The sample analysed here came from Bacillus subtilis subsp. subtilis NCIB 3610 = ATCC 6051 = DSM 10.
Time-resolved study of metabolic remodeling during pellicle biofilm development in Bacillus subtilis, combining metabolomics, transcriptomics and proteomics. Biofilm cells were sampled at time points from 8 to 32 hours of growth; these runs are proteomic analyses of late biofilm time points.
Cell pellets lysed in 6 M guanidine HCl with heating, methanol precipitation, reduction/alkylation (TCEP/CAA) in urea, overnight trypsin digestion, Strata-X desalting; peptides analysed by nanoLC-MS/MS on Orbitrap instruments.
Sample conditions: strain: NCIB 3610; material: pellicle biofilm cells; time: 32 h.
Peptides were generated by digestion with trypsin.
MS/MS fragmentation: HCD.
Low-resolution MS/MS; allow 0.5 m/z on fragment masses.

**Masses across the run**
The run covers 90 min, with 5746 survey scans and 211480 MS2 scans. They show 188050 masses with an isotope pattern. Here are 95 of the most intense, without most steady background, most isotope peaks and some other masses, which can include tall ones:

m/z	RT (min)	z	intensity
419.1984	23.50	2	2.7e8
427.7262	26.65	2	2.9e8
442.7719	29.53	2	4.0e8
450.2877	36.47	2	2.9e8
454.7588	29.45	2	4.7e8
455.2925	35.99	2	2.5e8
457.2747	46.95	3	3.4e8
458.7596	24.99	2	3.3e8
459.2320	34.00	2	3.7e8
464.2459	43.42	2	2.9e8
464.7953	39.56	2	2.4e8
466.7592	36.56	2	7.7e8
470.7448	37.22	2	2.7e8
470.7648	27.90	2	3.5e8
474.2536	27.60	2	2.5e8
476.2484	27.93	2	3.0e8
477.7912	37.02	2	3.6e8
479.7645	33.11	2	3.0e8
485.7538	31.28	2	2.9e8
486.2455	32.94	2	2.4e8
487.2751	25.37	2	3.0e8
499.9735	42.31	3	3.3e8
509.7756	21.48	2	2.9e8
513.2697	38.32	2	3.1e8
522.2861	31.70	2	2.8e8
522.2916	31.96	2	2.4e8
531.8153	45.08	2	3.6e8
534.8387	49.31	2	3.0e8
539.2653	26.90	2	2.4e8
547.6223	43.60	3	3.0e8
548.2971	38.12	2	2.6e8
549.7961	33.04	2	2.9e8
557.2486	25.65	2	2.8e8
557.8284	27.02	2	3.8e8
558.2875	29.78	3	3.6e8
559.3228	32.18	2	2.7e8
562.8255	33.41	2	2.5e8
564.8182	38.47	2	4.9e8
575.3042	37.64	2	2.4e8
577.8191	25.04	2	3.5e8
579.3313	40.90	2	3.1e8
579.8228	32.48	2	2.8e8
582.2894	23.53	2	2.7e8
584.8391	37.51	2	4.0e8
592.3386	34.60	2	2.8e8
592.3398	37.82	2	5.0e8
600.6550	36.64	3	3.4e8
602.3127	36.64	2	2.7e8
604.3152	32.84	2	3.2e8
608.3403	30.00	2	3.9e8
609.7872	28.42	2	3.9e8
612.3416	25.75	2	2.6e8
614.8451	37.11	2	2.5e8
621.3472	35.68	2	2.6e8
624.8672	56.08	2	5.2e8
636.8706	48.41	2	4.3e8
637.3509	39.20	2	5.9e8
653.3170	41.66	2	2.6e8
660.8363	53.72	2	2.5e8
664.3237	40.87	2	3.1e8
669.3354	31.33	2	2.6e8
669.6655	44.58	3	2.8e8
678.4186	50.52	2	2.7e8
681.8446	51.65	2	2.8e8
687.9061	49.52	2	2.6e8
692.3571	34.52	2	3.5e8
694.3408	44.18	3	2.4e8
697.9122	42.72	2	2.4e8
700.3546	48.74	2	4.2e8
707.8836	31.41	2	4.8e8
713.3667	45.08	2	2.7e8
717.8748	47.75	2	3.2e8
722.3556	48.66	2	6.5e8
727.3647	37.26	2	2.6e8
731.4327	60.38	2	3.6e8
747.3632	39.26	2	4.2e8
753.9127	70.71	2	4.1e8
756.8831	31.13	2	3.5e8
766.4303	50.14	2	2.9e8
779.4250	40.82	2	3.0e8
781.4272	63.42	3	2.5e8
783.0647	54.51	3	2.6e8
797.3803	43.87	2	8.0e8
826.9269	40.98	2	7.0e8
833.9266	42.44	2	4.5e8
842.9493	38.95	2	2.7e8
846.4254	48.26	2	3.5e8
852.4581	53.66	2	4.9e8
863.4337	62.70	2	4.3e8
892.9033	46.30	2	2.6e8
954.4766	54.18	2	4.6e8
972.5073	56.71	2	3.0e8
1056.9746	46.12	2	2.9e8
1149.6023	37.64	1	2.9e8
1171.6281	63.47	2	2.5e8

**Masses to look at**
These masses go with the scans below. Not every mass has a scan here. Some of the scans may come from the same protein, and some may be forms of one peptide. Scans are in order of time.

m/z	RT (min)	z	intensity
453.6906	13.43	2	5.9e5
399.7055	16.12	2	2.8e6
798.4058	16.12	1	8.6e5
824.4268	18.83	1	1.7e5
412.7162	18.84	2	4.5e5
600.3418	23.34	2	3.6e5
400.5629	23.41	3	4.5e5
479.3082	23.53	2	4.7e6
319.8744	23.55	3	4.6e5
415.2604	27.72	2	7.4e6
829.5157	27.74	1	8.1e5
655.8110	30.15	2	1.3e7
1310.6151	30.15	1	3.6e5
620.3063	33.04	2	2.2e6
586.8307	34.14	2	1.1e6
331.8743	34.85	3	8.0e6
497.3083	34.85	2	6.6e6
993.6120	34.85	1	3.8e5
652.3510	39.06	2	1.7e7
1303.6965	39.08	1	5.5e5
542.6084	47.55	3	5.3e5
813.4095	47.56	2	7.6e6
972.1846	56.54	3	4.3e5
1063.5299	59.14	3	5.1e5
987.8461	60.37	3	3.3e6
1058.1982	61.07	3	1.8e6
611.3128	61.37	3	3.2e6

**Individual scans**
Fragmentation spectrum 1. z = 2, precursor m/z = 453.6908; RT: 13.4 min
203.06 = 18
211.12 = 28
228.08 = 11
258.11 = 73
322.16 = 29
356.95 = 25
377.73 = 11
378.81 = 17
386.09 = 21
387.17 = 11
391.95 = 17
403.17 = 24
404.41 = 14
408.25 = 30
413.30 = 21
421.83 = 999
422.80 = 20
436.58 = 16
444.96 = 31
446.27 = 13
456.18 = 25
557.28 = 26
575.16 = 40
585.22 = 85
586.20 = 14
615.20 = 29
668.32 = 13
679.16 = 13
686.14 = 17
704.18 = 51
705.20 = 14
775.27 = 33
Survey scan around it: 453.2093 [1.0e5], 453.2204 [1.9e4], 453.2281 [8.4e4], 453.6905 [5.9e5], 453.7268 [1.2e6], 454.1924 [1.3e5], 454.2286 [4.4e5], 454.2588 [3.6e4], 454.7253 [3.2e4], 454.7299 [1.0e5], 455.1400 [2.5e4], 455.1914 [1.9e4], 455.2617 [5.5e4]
Rank 1: MAEGDGNGR (0.90)
Fragment assignments: y4-NH3 (386.09); y4 (403.17); y6-H2O (557.28); y6 (575.16); y8 (775.27)

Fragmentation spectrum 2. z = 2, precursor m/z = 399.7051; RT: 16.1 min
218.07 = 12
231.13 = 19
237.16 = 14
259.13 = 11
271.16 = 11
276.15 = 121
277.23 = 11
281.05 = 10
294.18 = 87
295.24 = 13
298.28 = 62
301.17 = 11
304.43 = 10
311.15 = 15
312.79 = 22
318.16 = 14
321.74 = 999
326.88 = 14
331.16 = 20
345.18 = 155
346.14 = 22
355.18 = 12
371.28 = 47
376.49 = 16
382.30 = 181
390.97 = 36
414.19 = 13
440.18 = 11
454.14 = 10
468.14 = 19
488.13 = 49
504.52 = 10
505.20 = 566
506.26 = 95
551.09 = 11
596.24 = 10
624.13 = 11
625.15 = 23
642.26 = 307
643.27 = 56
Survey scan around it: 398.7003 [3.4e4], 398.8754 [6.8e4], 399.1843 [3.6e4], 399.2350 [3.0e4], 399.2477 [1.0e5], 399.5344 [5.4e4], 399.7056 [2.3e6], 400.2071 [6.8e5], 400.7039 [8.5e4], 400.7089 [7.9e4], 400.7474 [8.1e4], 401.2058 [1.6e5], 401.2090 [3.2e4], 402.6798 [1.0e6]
Rank 1: GVHC(cam)GLR (0.99)
Fragment assignments: b3-H2O (276.15); b3 (294.18); y5++ (321.74); y3 (345.18); y6++ (371.28); y4-NH3 (488.13); y4 (505.20); y4 isotope (506.26); y5-NH3 (625.15); y5 (642.26); y5 isotope (643.27)

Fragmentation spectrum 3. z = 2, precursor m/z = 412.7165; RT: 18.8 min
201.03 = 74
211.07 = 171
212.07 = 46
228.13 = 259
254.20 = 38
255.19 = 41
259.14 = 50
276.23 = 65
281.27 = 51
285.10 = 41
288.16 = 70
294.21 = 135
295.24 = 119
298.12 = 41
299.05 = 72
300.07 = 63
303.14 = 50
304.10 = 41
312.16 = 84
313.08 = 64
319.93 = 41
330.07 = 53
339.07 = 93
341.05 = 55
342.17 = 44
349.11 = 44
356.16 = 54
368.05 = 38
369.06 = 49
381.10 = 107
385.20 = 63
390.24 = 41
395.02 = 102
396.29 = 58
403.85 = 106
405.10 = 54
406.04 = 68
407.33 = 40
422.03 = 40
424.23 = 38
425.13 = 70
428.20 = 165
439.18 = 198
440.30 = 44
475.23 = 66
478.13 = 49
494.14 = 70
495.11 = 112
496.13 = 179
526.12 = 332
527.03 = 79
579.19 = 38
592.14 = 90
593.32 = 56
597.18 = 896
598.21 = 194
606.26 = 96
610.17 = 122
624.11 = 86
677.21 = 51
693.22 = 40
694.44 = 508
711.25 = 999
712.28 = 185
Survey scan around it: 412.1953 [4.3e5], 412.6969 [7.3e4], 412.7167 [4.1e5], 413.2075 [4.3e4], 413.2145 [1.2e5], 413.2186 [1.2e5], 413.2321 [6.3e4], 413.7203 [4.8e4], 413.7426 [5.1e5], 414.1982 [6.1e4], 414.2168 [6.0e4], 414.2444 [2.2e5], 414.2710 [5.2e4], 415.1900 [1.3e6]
Rank 1: INASYRT (0.99)
Fragment assignments: b2-NH3 (211.07); b2 (228.13); y2 (276.23); b3 (299.05); b4-H2O (368.05); b4-NH3 (369.06); parent-H2O++ (403.85); y3 (439.18); y3 isotope (440.30); y4 (526.12); y4 isotope (527.03); y5-H2O (579.19); y5 (597.18); y5 isotope (598.21); y6-H2O (693.22); y6 (711.25); y6 isotope (712.28)

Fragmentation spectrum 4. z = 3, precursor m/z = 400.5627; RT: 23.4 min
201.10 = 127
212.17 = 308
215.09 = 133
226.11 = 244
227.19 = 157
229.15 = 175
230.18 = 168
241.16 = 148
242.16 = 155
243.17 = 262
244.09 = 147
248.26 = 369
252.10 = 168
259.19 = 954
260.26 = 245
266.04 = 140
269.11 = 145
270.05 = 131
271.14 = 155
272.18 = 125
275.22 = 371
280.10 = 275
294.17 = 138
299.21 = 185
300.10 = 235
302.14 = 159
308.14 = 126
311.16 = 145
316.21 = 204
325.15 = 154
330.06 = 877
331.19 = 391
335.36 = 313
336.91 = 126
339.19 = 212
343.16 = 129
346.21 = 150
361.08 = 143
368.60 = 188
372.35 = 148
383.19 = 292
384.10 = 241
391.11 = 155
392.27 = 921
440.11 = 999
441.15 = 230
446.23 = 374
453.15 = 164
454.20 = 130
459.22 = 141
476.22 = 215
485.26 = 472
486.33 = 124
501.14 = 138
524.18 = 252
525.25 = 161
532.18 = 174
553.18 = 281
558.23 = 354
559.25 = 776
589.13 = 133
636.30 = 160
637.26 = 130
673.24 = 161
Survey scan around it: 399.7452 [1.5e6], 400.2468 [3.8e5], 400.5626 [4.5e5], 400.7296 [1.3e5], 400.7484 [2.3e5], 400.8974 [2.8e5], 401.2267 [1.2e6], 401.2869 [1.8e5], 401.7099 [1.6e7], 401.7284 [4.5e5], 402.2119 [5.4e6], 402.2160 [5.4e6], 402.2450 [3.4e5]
Rank 1: NNLDANVIAKK (0.99)
Fragment assignments: a2 (201.10); b2 (229.15); y2 (275.22); y6++ (336.91); y3 (346.21); y7++ (372.35); y4 (459.22); y5 (558.23)

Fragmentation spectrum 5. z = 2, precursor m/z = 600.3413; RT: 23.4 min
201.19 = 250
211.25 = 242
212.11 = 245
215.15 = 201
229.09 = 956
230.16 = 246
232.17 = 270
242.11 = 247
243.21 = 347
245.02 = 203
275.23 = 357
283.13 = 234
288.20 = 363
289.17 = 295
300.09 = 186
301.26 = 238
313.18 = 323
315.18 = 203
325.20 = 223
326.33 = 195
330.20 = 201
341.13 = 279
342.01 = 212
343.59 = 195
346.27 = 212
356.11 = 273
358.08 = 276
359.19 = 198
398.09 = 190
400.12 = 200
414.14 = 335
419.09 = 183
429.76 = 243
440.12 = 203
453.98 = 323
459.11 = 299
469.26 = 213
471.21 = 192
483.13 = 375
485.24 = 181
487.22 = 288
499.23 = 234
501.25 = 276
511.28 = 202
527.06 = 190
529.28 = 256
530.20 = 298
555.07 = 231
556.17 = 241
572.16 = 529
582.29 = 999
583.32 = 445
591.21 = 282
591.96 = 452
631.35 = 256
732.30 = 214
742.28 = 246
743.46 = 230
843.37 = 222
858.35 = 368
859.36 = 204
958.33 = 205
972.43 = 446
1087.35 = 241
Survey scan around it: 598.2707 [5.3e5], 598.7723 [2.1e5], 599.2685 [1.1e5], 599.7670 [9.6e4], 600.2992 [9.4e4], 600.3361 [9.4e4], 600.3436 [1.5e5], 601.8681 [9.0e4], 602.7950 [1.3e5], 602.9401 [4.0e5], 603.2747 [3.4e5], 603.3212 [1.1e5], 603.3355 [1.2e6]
Same neutral mass as scan 4, in a different charge state and at about the same time. Recurring here: scan 4's b2, y2, y3 and y4.
Rank 1: NNLDANVIAKK (0.98)
Fragment assignments: b2-NH3 (212.11); b2 (229.09); y2 (275.23); b3-NH3 (325.20); y3 (346.27); y8++ (429.76); b4-NH3 (440.12); y4 (459.11); parent-H2O++ (591.21); y8 (858.35); y8 isotope (859.36)

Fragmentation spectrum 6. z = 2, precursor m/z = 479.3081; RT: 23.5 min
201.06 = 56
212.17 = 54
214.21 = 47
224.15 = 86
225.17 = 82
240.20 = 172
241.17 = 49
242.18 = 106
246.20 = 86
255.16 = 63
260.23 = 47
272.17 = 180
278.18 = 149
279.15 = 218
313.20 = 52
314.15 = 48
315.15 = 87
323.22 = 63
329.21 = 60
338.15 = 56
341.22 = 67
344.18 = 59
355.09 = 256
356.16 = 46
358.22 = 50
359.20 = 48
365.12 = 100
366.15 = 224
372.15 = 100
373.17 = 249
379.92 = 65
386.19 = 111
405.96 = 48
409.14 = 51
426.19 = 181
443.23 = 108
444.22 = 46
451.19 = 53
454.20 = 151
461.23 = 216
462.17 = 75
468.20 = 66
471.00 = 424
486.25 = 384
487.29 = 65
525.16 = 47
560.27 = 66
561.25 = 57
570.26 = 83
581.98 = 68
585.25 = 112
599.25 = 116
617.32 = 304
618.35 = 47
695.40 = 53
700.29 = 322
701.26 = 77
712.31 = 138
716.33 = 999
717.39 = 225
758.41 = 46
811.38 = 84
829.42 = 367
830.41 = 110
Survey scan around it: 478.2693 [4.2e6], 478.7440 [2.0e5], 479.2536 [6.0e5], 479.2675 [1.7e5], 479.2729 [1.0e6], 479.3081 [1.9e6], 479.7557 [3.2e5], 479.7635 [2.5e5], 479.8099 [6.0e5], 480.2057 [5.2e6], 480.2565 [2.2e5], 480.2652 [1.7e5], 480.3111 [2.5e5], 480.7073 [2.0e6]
Rank 1: KIVGSNLVK (0.99)
Fragment assignments: a2 (214.21); b2-H2O (224.15); b2 (242.18); y2 (246.20); a3 (313.20); b3-H2O (323.22); y3 (359.20); b5-NH3 (468.20); y5 (560.27); b6 (599.25); y6 (617.32); y6 isotope (618.35); b7-NH3 (695.40); b7 (712.31); y7 (716.33); y7 isotope (717.39); b8 (811.38); y8 (829.42); y8 isotope (830.41)

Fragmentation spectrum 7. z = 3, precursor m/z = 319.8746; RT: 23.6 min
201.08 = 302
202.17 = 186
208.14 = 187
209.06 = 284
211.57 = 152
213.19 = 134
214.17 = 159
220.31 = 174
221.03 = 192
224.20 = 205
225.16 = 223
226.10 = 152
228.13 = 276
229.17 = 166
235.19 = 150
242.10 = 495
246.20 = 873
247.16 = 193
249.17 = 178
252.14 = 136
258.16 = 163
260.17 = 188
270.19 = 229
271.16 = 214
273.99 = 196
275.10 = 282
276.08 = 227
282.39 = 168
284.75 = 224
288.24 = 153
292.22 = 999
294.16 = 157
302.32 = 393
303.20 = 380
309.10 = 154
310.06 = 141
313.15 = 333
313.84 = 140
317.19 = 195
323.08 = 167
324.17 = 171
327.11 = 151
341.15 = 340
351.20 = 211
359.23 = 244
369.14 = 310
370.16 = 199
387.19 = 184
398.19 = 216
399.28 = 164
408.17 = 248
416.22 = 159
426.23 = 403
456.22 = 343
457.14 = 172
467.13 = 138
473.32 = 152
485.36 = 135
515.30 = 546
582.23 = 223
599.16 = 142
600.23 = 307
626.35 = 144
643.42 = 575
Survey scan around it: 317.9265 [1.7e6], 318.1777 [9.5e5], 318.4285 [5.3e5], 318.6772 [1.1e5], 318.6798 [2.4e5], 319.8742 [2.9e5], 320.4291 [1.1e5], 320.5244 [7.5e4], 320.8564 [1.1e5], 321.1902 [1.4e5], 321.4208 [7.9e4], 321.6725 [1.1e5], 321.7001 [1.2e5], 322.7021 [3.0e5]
The same neutral mass as scan 6, at another charge and at about the same time. Shared peaks include scan 6's b2, y2 and y3.
Rank 1: KIVGSNLVK (0.95)
Fragment assignments: b2 (242.10); y2 (246.20); y6++ (309.10); a3 (313.15); b3-NH3 (324.17); b3 (341.15); y3 (359.23); b4 (398.19); y4 (473.32)

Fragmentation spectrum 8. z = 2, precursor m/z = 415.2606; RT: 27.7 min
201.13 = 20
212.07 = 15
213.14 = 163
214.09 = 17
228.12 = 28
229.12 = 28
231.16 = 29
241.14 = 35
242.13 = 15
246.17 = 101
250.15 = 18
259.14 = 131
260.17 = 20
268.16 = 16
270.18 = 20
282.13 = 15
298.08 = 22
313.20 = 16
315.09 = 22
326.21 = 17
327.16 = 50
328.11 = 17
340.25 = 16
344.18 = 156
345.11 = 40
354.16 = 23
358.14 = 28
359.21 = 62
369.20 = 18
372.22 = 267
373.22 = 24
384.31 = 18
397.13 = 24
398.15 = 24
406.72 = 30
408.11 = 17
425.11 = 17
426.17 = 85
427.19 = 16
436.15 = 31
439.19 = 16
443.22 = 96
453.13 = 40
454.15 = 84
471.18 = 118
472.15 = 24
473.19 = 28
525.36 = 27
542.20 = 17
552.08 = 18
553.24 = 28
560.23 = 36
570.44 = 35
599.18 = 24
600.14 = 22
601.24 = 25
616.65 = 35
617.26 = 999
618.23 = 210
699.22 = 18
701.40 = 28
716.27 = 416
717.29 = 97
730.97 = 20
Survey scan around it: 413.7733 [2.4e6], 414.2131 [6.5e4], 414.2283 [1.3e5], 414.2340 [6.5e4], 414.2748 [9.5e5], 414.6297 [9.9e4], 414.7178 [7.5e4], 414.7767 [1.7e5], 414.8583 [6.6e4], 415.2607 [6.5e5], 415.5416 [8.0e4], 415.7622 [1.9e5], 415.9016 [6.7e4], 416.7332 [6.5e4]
Relative to scan 6, the neutral mass is about 128.10 Da lighter. Recurring here: scan 6's y2, y3, y5, y6 and y7. Shifted by that mass: scan 6's b6 to 471.18 (b5 here).
Rank 1: IVGSNLVK (0.99)
Fragment assignments: b2 (213.14); y2-H2O (228.12); y2 (246.17); b3 (270.18); y3 (359.21); a5 (443.22); b5-H2O (453.13); b5-NH3 (454.15); b5 (471.18); b5 isotope (472.15); y4 (473.19); y5 (560.23); y6 (617.26); y6 isotope (618.23); y7 (716.27); y7 isotope (717.29)

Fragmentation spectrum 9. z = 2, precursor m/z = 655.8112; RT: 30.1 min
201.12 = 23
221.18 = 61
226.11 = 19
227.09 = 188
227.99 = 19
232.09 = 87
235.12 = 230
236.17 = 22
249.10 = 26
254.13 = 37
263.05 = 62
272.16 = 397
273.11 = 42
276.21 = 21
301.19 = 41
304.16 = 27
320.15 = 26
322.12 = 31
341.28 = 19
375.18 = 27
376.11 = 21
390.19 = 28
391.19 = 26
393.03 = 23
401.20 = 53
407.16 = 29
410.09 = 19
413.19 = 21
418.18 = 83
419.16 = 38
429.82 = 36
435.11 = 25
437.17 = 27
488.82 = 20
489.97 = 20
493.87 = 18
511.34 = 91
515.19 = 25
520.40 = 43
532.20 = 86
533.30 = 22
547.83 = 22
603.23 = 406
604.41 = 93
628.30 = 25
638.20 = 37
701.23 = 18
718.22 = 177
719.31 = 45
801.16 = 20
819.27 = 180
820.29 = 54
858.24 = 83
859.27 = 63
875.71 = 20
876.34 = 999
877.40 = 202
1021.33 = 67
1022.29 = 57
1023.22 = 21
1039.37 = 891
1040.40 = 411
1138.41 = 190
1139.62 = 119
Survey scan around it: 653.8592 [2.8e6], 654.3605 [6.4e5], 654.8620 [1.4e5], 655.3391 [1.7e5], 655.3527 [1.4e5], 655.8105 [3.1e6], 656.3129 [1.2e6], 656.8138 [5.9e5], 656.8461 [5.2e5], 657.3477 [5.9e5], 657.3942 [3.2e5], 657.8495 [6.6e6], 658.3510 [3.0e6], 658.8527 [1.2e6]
Rank 1: TAVYGTDANWGR (0.99)
Fragment assignments: y2 (232.09); b3-H2O (254.13); b3 (272.16); a4 (407.16); y3 (418.18); b4 (435.11); y9-H2O++ (511.34); y4-NH3 (515.19); y4 (532.20); y4 isotope (533.30); y5 (603.23); y5 isotope (604.41); y6-NH3 (701.23); y6 (718.22); y6 isotope (719.31); y7 (819.27); y7 isotope (820.29); y8-H2O (858.24); y8 (876.34); y8 isotope (877.40); y9-H2O (1021.33); y9 (1039.37); y9 isotope (1040.40); y10 (1138.41)

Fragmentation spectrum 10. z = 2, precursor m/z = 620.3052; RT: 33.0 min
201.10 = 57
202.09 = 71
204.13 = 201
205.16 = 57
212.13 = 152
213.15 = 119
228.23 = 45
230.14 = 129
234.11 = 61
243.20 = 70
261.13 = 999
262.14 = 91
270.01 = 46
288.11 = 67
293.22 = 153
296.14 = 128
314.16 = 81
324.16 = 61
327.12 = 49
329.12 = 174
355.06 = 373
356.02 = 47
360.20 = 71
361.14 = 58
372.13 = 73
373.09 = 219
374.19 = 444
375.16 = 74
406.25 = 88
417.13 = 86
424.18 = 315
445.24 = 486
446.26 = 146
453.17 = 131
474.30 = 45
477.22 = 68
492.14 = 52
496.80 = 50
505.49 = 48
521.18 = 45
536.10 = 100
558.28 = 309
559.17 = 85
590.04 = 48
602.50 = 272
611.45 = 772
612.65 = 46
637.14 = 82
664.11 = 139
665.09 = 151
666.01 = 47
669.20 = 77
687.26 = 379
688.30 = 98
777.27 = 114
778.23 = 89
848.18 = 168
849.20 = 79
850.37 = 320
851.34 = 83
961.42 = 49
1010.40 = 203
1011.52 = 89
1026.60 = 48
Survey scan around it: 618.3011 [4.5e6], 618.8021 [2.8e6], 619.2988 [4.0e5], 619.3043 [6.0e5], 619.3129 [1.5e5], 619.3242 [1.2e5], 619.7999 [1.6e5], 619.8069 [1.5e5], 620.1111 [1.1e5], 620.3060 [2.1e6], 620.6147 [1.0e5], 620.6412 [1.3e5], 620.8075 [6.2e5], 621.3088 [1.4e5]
Rank 1: QTC(cam)YELAIGGK (0.99)
Fragment assignments: a2 (202.09); y2 (204.13); b2-H2O (212.13); b2 (230.14); y3-H2O (243.20); y3 (261.13); b3-H2O (372.13); b3-NH3 (373.09); y4 (374.19); y4 isotope (375.16); y5 (445.24); y5 isotope (446.26); b4-NH3 (536.10); y6 (558.28); y6 isotope (559.17); parent-H2O++ (611.45); b5-H2O (664.11); b5-NH3 (665.09); b5-NH3 isotope (666.01); y7 (687.26); y7 isotope (688.30); b6-H2O (777.27); y8 (850.37); y8 isotope (851.34); b8-H2O (961.42); y9 (1010.40); y9 isotope (1011.52)

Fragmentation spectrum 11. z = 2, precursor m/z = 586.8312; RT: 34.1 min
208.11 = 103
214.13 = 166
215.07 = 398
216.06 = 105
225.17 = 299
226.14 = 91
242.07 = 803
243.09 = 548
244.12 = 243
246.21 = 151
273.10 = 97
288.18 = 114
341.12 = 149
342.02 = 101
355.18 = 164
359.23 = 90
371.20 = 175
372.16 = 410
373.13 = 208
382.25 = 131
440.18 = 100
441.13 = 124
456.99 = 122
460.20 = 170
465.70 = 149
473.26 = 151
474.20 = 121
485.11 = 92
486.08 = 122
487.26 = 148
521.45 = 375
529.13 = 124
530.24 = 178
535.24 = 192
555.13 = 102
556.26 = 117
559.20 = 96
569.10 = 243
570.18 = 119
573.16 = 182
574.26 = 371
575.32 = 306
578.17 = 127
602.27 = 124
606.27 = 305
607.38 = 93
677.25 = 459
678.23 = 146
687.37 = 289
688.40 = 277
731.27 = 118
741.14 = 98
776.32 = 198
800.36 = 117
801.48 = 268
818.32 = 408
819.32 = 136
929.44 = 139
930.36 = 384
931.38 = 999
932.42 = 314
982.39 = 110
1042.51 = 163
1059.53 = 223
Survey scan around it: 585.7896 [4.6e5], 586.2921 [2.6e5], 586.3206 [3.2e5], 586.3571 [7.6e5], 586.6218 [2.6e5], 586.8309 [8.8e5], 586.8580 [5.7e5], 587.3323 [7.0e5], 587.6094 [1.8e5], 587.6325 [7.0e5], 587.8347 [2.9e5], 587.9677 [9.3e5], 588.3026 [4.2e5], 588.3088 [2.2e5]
Rank 1: IQLSEDQIVK (0.99)
Fragment assignments: a2 (214.13); b2-NH3 (225.17); b2 (242.07); y2 (246.21); y3-H2O (341.12); b3 (355.18); y3 (359.23); y4 (487.26); y9++ (530.24); y5 (602.27); y6 (731.27); y7-H2O (800.36); y7 (818.32); y7 isotope (819.32); y8 (931.38); y8 isotope (932.42); y9-NH3 (1042.51); y9 (1059.53)

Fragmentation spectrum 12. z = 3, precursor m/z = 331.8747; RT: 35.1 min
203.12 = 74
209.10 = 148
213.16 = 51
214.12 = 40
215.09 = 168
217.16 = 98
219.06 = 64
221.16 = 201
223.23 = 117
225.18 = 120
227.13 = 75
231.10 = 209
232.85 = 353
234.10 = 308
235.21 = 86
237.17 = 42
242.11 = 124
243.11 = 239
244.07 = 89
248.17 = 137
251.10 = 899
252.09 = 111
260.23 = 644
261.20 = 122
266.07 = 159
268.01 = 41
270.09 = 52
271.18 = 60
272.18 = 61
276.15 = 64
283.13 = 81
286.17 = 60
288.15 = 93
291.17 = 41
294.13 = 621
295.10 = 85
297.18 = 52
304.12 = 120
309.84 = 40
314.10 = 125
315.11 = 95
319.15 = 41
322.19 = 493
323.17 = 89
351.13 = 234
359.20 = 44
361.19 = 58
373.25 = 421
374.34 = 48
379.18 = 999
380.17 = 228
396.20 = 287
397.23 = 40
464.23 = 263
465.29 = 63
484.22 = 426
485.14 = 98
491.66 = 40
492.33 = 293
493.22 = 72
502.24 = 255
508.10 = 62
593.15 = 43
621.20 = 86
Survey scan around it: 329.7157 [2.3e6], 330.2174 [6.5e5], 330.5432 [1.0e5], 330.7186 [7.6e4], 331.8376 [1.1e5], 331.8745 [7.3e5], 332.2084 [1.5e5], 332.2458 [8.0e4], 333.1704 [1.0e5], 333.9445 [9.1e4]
Rank 1: IHAGIELLK (0.99)
Fragment assignments: b2 (251.10); y2 (260.23); a3 (294.13); b3-H2O (304.12); b3 (322.19); b4-H2O (361.19); y3 (373.25); y3 isotope (374.34); b4 (379.18); b4 isotope (380.17); b5 (492.33); b5 isotope (493.22); y4 (502.24)

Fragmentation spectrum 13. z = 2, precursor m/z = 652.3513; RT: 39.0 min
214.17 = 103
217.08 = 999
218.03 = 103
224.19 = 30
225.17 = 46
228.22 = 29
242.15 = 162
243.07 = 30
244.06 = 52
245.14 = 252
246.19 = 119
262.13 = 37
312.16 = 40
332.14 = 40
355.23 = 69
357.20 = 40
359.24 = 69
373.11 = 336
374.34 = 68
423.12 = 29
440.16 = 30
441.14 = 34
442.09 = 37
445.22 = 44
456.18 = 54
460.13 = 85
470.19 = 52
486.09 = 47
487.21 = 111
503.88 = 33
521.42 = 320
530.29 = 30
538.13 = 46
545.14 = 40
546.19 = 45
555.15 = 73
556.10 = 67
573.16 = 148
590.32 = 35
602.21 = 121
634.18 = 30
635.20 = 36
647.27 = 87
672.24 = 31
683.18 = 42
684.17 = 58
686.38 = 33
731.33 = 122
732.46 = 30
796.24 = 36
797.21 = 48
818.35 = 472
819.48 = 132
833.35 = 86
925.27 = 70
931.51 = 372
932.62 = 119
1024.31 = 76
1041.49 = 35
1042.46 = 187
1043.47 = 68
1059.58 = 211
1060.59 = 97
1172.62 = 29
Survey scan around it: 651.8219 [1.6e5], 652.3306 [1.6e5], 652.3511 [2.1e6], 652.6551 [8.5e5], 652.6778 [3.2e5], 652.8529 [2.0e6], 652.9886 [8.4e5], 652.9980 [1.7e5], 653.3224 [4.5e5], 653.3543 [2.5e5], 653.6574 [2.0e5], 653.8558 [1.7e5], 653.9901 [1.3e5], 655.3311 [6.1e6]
Compared with scan 11, the neutral mass is about 131.04 Da heavier. Recurring here: scan 11's y3, y4, y5, y6, y7, y8, y9 and y9++. Moved by the same mass: scan 11's b2 to 373.11 (b3 here), b3 to 486.09 (b4 here).
Rank 1: MIQLSEDQIVK (0.99)
Fragment assignments: a2 (217.08); b2 (245.14); b3-H2O (355.23); y3 (359.24); b3 (373.11); y4-NH3 (470.19); b4 (486.09); y4 (487.21); y9-H2O++ (521.42); y9++ (530.29); b5-H2O (555.15); b5 (573.16); y5 (602.21); b6-H2O (684.17); y6 (731.33); y6 isotope (732.46); y7 (818.35); y7 isotope (819.48); y8 (931.51); y8 isotope (932.62); y9-NH3 (1042.46); y9-NH3 isotope (1043.47); y9 (1059.58); y9 isotope (1060.59); y10 (1172.62)

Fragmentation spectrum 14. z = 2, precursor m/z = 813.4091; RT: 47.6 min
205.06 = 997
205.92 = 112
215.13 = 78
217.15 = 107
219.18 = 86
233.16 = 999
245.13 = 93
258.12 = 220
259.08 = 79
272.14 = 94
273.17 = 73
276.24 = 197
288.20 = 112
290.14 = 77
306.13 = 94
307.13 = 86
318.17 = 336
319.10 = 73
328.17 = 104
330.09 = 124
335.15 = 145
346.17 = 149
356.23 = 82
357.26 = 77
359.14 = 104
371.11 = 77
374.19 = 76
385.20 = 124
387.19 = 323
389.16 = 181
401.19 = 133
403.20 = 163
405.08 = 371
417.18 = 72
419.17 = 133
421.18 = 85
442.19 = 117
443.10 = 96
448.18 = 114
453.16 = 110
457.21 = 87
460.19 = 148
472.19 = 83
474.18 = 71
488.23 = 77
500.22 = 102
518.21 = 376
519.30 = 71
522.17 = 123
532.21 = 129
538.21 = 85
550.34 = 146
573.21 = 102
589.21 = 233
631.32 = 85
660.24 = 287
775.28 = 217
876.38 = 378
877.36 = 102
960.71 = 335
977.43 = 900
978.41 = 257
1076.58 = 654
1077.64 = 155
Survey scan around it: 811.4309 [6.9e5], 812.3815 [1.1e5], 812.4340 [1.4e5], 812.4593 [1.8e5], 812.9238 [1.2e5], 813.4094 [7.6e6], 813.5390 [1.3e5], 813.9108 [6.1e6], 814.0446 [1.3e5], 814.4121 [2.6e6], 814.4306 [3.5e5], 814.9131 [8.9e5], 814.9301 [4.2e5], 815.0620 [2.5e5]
Rank 1: TMLGFVTTDAAIEEK (0.99)
Fragment assignments: a2 (205.06); b2-H2O (215.13); b2 (233.16); y2-H2O (258.12); y2 (276.24); a3 (318.17); b3-H2O (328.17); b3 (346.17); b4-H2O (385.20); y3-H2O (387.19); b4 (403.20); y3 (405.08); y4-H2O (500.22); y4 (518.21); y4 isotope (519.30); a5 (522.17); b5-H2O (532.21); b5 (550.34); y5 (589.21); b6-H2O (631.32); y6 (660.24); y7 (775.28); y8 (876.38); y8 isotope (877.36); y9 (977.43); y9 isotope (978.41); y10 (1076.58); y10 isotope (1077.64)

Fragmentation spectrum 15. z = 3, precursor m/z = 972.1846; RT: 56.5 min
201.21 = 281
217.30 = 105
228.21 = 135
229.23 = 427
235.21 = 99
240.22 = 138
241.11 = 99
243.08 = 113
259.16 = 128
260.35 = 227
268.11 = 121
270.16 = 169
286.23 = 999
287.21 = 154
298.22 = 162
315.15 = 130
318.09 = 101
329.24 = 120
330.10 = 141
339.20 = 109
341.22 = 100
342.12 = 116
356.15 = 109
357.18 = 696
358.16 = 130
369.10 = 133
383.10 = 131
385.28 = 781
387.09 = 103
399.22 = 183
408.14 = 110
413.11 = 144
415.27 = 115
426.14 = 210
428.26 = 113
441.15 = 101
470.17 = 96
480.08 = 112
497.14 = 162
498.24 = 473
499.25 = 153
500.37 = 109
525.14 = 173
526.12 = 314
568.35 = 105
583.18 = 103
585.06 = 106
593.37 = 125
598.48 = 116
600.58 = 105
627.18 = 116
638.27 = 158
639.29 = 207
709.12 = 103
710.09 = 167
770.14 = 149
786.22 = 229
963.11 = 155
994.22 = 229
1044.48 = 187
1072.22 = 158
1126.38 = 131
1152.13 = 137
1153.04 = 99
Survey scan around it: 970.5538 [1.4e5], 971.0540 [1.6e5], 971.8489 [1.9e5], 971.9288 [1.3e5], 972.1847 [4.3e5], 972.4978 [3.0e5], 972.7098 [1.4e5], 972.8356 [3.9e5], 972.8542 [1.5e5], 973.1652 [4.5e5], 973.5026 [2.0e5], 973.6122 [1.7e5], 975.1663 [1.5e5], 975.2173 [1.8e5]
Rank 1: DLGVIISETPAVSAAVYTQSHFQAAPIK picked at isotope +1 (0.85) or something unlisted (0.15)
Fragment assignments: a2 (201.21); b2 (229.23); y2 (260.35); b3-H2O (268.11); b3 (286.23); y3 (357.18); y3 isotope (358.16); b4 (385.28); y4 (428.26); b5 (498.24); b6-H2O (593.37); y20++ (1044.48); y22++ (1152.13)

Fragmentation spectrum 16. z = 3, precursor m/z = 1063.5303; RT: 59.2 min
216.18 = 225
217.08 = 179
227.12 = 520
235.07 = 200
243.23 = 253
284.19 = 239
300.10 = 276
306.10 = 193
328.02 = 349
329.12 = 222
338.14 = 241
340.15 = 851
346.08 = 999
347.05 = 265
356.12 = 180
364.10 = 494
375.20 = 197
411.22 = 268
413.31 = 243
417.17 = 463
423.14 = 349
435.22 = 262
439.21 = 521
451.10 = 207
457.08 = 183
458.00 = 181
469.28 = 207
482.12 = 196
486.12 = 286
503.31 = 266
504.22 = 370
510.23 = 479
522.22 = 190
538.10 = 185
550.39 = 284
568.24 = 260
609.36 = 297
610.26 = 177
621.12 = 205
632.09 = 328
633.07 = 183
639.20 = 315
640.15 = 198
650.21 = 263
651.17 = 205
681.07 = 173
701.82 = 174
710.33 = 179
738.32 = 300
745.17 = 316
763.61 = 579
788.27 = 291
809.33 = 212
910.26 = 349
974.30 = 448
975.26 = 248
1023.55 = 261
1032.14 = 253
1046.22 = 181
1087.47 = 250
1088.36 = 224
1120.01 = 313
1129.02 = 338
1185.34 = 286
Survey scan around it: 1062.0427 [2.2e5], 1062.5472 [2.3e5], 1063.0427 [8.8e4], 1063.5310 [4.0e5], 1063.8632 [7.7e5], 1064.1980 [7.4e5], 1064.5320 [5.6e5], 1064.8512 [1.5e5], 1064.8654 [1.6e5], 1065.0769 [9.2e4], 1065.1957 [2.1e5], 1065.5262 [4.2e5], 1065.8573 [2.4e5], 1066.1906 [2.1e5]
Rank 1: ESFASQLGIEPELVAVSSTGVIGEHLDM(ox)EK (0.99)
Fragment assignments: b3-H2O (346.08); b3 (364.10); b4-H2O (417.17); y3 (423.14); b4 (435.22); b5 (522.22); y4 (538.10); b6 (650.21); y6 (788.27); y15++ (809.33); y8 (974.30); y8 isotope (975.26); y9 (1087.47); y21++ (1129.02); y22++ (1185.34)

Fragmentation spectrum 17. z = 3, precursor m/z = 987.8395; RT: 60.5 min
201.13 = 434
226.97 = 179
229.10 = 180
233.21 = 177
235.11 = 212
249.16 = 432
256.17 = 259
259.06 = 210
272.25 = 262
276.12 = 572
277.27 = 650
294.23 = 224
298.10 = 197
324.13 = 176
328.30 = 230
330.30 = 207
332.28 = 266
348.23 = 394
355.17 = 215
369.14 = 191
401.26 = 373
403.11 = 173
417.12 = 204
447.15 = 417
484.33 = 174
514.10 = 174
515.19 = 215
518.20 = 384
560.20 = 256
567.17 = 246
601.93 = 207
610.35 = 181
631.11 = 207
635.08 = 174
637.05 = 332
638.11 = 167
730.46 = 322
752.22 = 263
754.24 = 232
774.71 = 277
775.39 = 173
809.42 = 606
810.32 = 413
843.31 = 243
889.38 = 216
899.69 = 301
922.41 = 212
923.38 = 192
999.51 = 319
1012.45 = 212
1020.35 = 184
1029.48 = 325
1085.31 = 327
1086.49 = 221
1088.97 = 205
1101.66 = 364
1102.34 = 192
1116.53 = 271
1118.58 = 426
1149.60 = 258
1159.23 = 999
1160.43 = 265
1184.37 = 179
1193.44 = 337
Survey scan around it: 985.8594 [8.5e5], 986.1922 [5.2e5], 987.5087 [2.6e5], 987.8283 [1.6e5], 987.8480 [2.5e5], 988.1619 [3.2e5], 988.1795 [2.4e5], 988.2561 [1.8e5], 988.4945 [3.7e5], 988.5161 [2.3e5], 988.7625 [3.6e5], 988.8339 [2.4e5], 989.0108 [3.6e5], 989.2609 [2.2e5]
Rank 1: IIGAIGHSAAQ(deam)VTAEEVEVYLGGQC(cam)LFK (0.45) or IIGAIGHSAAQVTAEEVEVYLGGQ(deam)C(cam)LFK (0.10) or IIGAIGHSAAQVTAEEVEVYLGGQC(cam)LFK picked at isotope +1 (0.10) or something unlisted (0.35)
Fragment assignments (first sequence): b2 (226.97); a3 (256.17); y2-H2O (276.12); y2 (294.23); y5++ (348.23); b4 (355.17); b12++ (560.20); y4 (567.17); y6 (752.22); b16++ (775.39); y7 (809.42); b18++ (889.38); y8 (922.41); b11 or b20++ (1020.35); y9 (1085.31); y9 isotope (1086.49); y10 (1184.37)

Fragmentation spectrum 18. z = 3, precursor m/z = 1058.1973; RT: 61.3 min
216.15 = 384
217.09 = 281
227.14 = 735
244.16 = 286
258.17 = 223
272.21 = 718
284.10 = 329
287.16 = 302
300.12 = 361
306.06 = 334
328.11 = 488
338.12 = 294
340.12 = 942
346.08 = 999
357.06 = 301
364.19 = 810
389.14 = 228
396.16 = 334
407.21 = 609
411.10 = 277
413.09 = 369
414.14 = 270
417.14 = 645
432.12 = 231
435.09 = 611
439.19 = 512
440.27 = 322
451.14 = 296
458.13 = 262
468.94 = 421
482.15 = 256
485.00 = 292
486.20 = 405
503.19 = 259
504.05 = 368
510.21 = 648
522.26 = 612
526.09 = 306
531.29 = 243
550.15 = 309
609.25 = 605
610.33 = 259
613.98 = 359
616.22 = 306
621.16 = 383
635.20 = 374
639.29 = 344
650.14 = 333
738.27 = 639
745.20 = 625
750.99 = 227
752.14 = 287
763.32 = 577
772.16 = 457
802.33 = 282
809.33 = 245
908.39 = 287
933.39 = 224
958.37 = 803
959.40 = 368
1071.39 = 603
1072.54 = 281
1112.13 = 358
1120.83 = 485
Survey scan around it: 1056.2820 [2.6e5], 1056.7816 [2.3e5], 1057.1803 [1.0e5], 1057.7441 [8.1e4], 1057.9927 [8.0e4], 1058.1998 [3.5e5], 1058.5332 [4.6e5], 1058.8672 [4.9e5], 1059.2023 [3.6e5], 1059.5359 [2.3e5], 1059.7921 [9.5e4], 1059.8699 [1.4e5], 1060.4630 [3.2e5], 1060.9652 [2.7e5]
Relative to scan 16, this peptide measures about 16.00 Da lighter. Recurring here: that scan's b3, b4 and b6. Shifted by that mass, divided by the ion's charge: that scan's y3 to 407.21, y6 to 772.16, y8 to 958.37, y9 to 1071.39, y21++ to 1120.83.
Rank 1: ESFASQLGIEPELVAVSSTGVIGEHLDMEK (0.99)
Fragment assignments: y2-H2O (258.17); b3 (364.19); y3-H2O (389.14); y3 (407.21); b4 (435.09); y7++ (451.14); y4 or b5 (522.26); y5 (635.20); b6 (650.14); b14++ (750.99); y14++ (752.14); b7 (763.32); y6 (772.16); b8-H2O (802.33); b9 (933.39); y8 (958.37); y8 isotope (959.40); y9 (1071.39); y9 isotope (1072.54); y21++ (1120.83)

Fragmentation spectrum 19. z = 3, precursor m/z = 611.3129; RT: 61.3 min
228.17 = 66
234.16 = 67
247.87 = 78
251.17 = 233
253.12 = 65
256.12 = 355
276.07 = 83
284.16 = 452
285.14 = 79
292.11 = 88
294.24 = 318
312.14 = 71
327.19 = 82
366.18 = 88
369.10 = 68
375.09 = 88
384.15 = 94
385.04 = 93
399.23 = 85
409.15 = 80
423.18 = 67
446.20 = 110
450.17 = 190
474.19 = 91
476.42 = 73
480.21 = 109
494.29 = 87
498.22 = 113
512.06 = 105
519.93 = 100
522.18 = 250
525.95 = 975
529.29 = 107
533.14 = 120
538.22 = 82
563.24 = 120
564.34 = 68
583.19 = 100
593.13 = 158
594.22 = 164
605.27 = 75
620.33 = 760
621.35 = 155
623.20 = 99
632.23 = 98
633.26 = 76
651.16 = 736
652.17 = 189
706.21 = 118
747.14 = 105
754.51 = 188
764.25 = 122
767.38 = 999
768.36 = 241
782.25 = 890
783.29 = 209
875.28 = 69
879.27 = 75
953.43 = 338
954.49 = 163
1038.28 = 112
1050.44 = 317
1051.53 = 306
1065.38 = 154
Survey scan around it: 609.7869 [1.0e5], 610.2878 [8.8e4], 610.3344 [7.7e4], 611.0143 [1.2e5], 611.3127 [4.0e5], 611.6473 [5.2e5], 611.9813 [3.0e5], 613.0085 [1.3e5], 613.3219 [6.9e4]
Rank 1: unknown

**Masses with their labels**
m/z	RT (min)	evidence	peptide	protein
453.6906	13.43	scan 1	MAEGDGNGR	argJ
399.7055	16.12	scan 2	GVHC(cam)GLR	argJ
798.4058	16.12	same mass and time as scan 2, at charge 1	GVHC(cam)GLR	argJ
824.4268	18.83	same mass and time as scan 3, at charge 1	INASYRT	argJ
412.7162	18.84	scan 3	INASYRT	argJ
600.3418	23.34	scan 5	NNLDANVIAKK	argJ
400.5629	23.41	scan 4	NNLDANVIAKK	argJ
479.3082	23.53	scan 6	KIVGSNLVK	argJ
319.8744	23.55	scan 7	KIVGSNLVK	argJ
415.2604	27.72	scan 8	IVGSNLVK	argJ
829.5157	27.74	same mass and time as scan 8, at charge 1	IVGSNLVK	argJ
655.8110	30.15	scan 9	TAVYGTDANWGR	argJ
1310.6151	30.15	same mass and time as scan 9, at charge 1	TAVYGTDANWGR	argJ
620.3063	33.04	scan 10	QTC(cam)YELAIGGK	argJ
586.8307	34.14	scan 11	IQLSEDQIVK	argJ
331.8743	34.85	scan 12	IHAGIELLK	argJ
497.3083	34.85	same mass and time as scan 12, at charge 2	IHAGIELLK	argJ
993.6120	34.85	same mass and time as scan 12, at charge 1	IHAGIELLK	argJ
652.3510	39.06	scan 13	MIQLSEDQIVK	argJ
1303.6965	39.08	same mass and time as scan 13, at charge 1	MIQLSEDQIVK	argJ
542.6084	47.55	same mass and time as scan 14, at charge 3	TMLGFVTTDAAIEEK	argJ
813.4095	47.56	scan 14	TMLGFVTTDAAIEEK	argJ
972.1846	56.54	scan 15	DLGVIISETPAVSAAVYTQSHFQAAPIK picked at isotope +1	argJ
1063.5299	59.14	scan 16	ESFASQLGIEPELVAVSSTGVIGEHLDM(ox)EK	argJ
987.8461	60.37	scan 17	IIGAIGHSAAQ(deam)VTAEEVEVYLGGQC(cam)LFK (only a guess)	argJ, if the peptide is right
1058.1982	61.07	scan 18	ESFASQLGIEPELVAVSSTGVIGEHLDMEK	argJ
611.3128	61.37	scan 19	unlabelled	-

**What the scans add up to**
- Scans 1, 2, 3, 4, 5, 6, 7, 8, 9, 10, 11, 12, 13, 14, 15, 16 and 18: 14 peptides of Arginine biosynthesis bifunctional protein ArgJ (argJ, P36843). These scans cover residues 1-11, 26-32, 37-64, 103-141, 163-173, 193-207, 294-324, 379-387 and 400-406 of its 406 residues. Scan 17 may belong here too.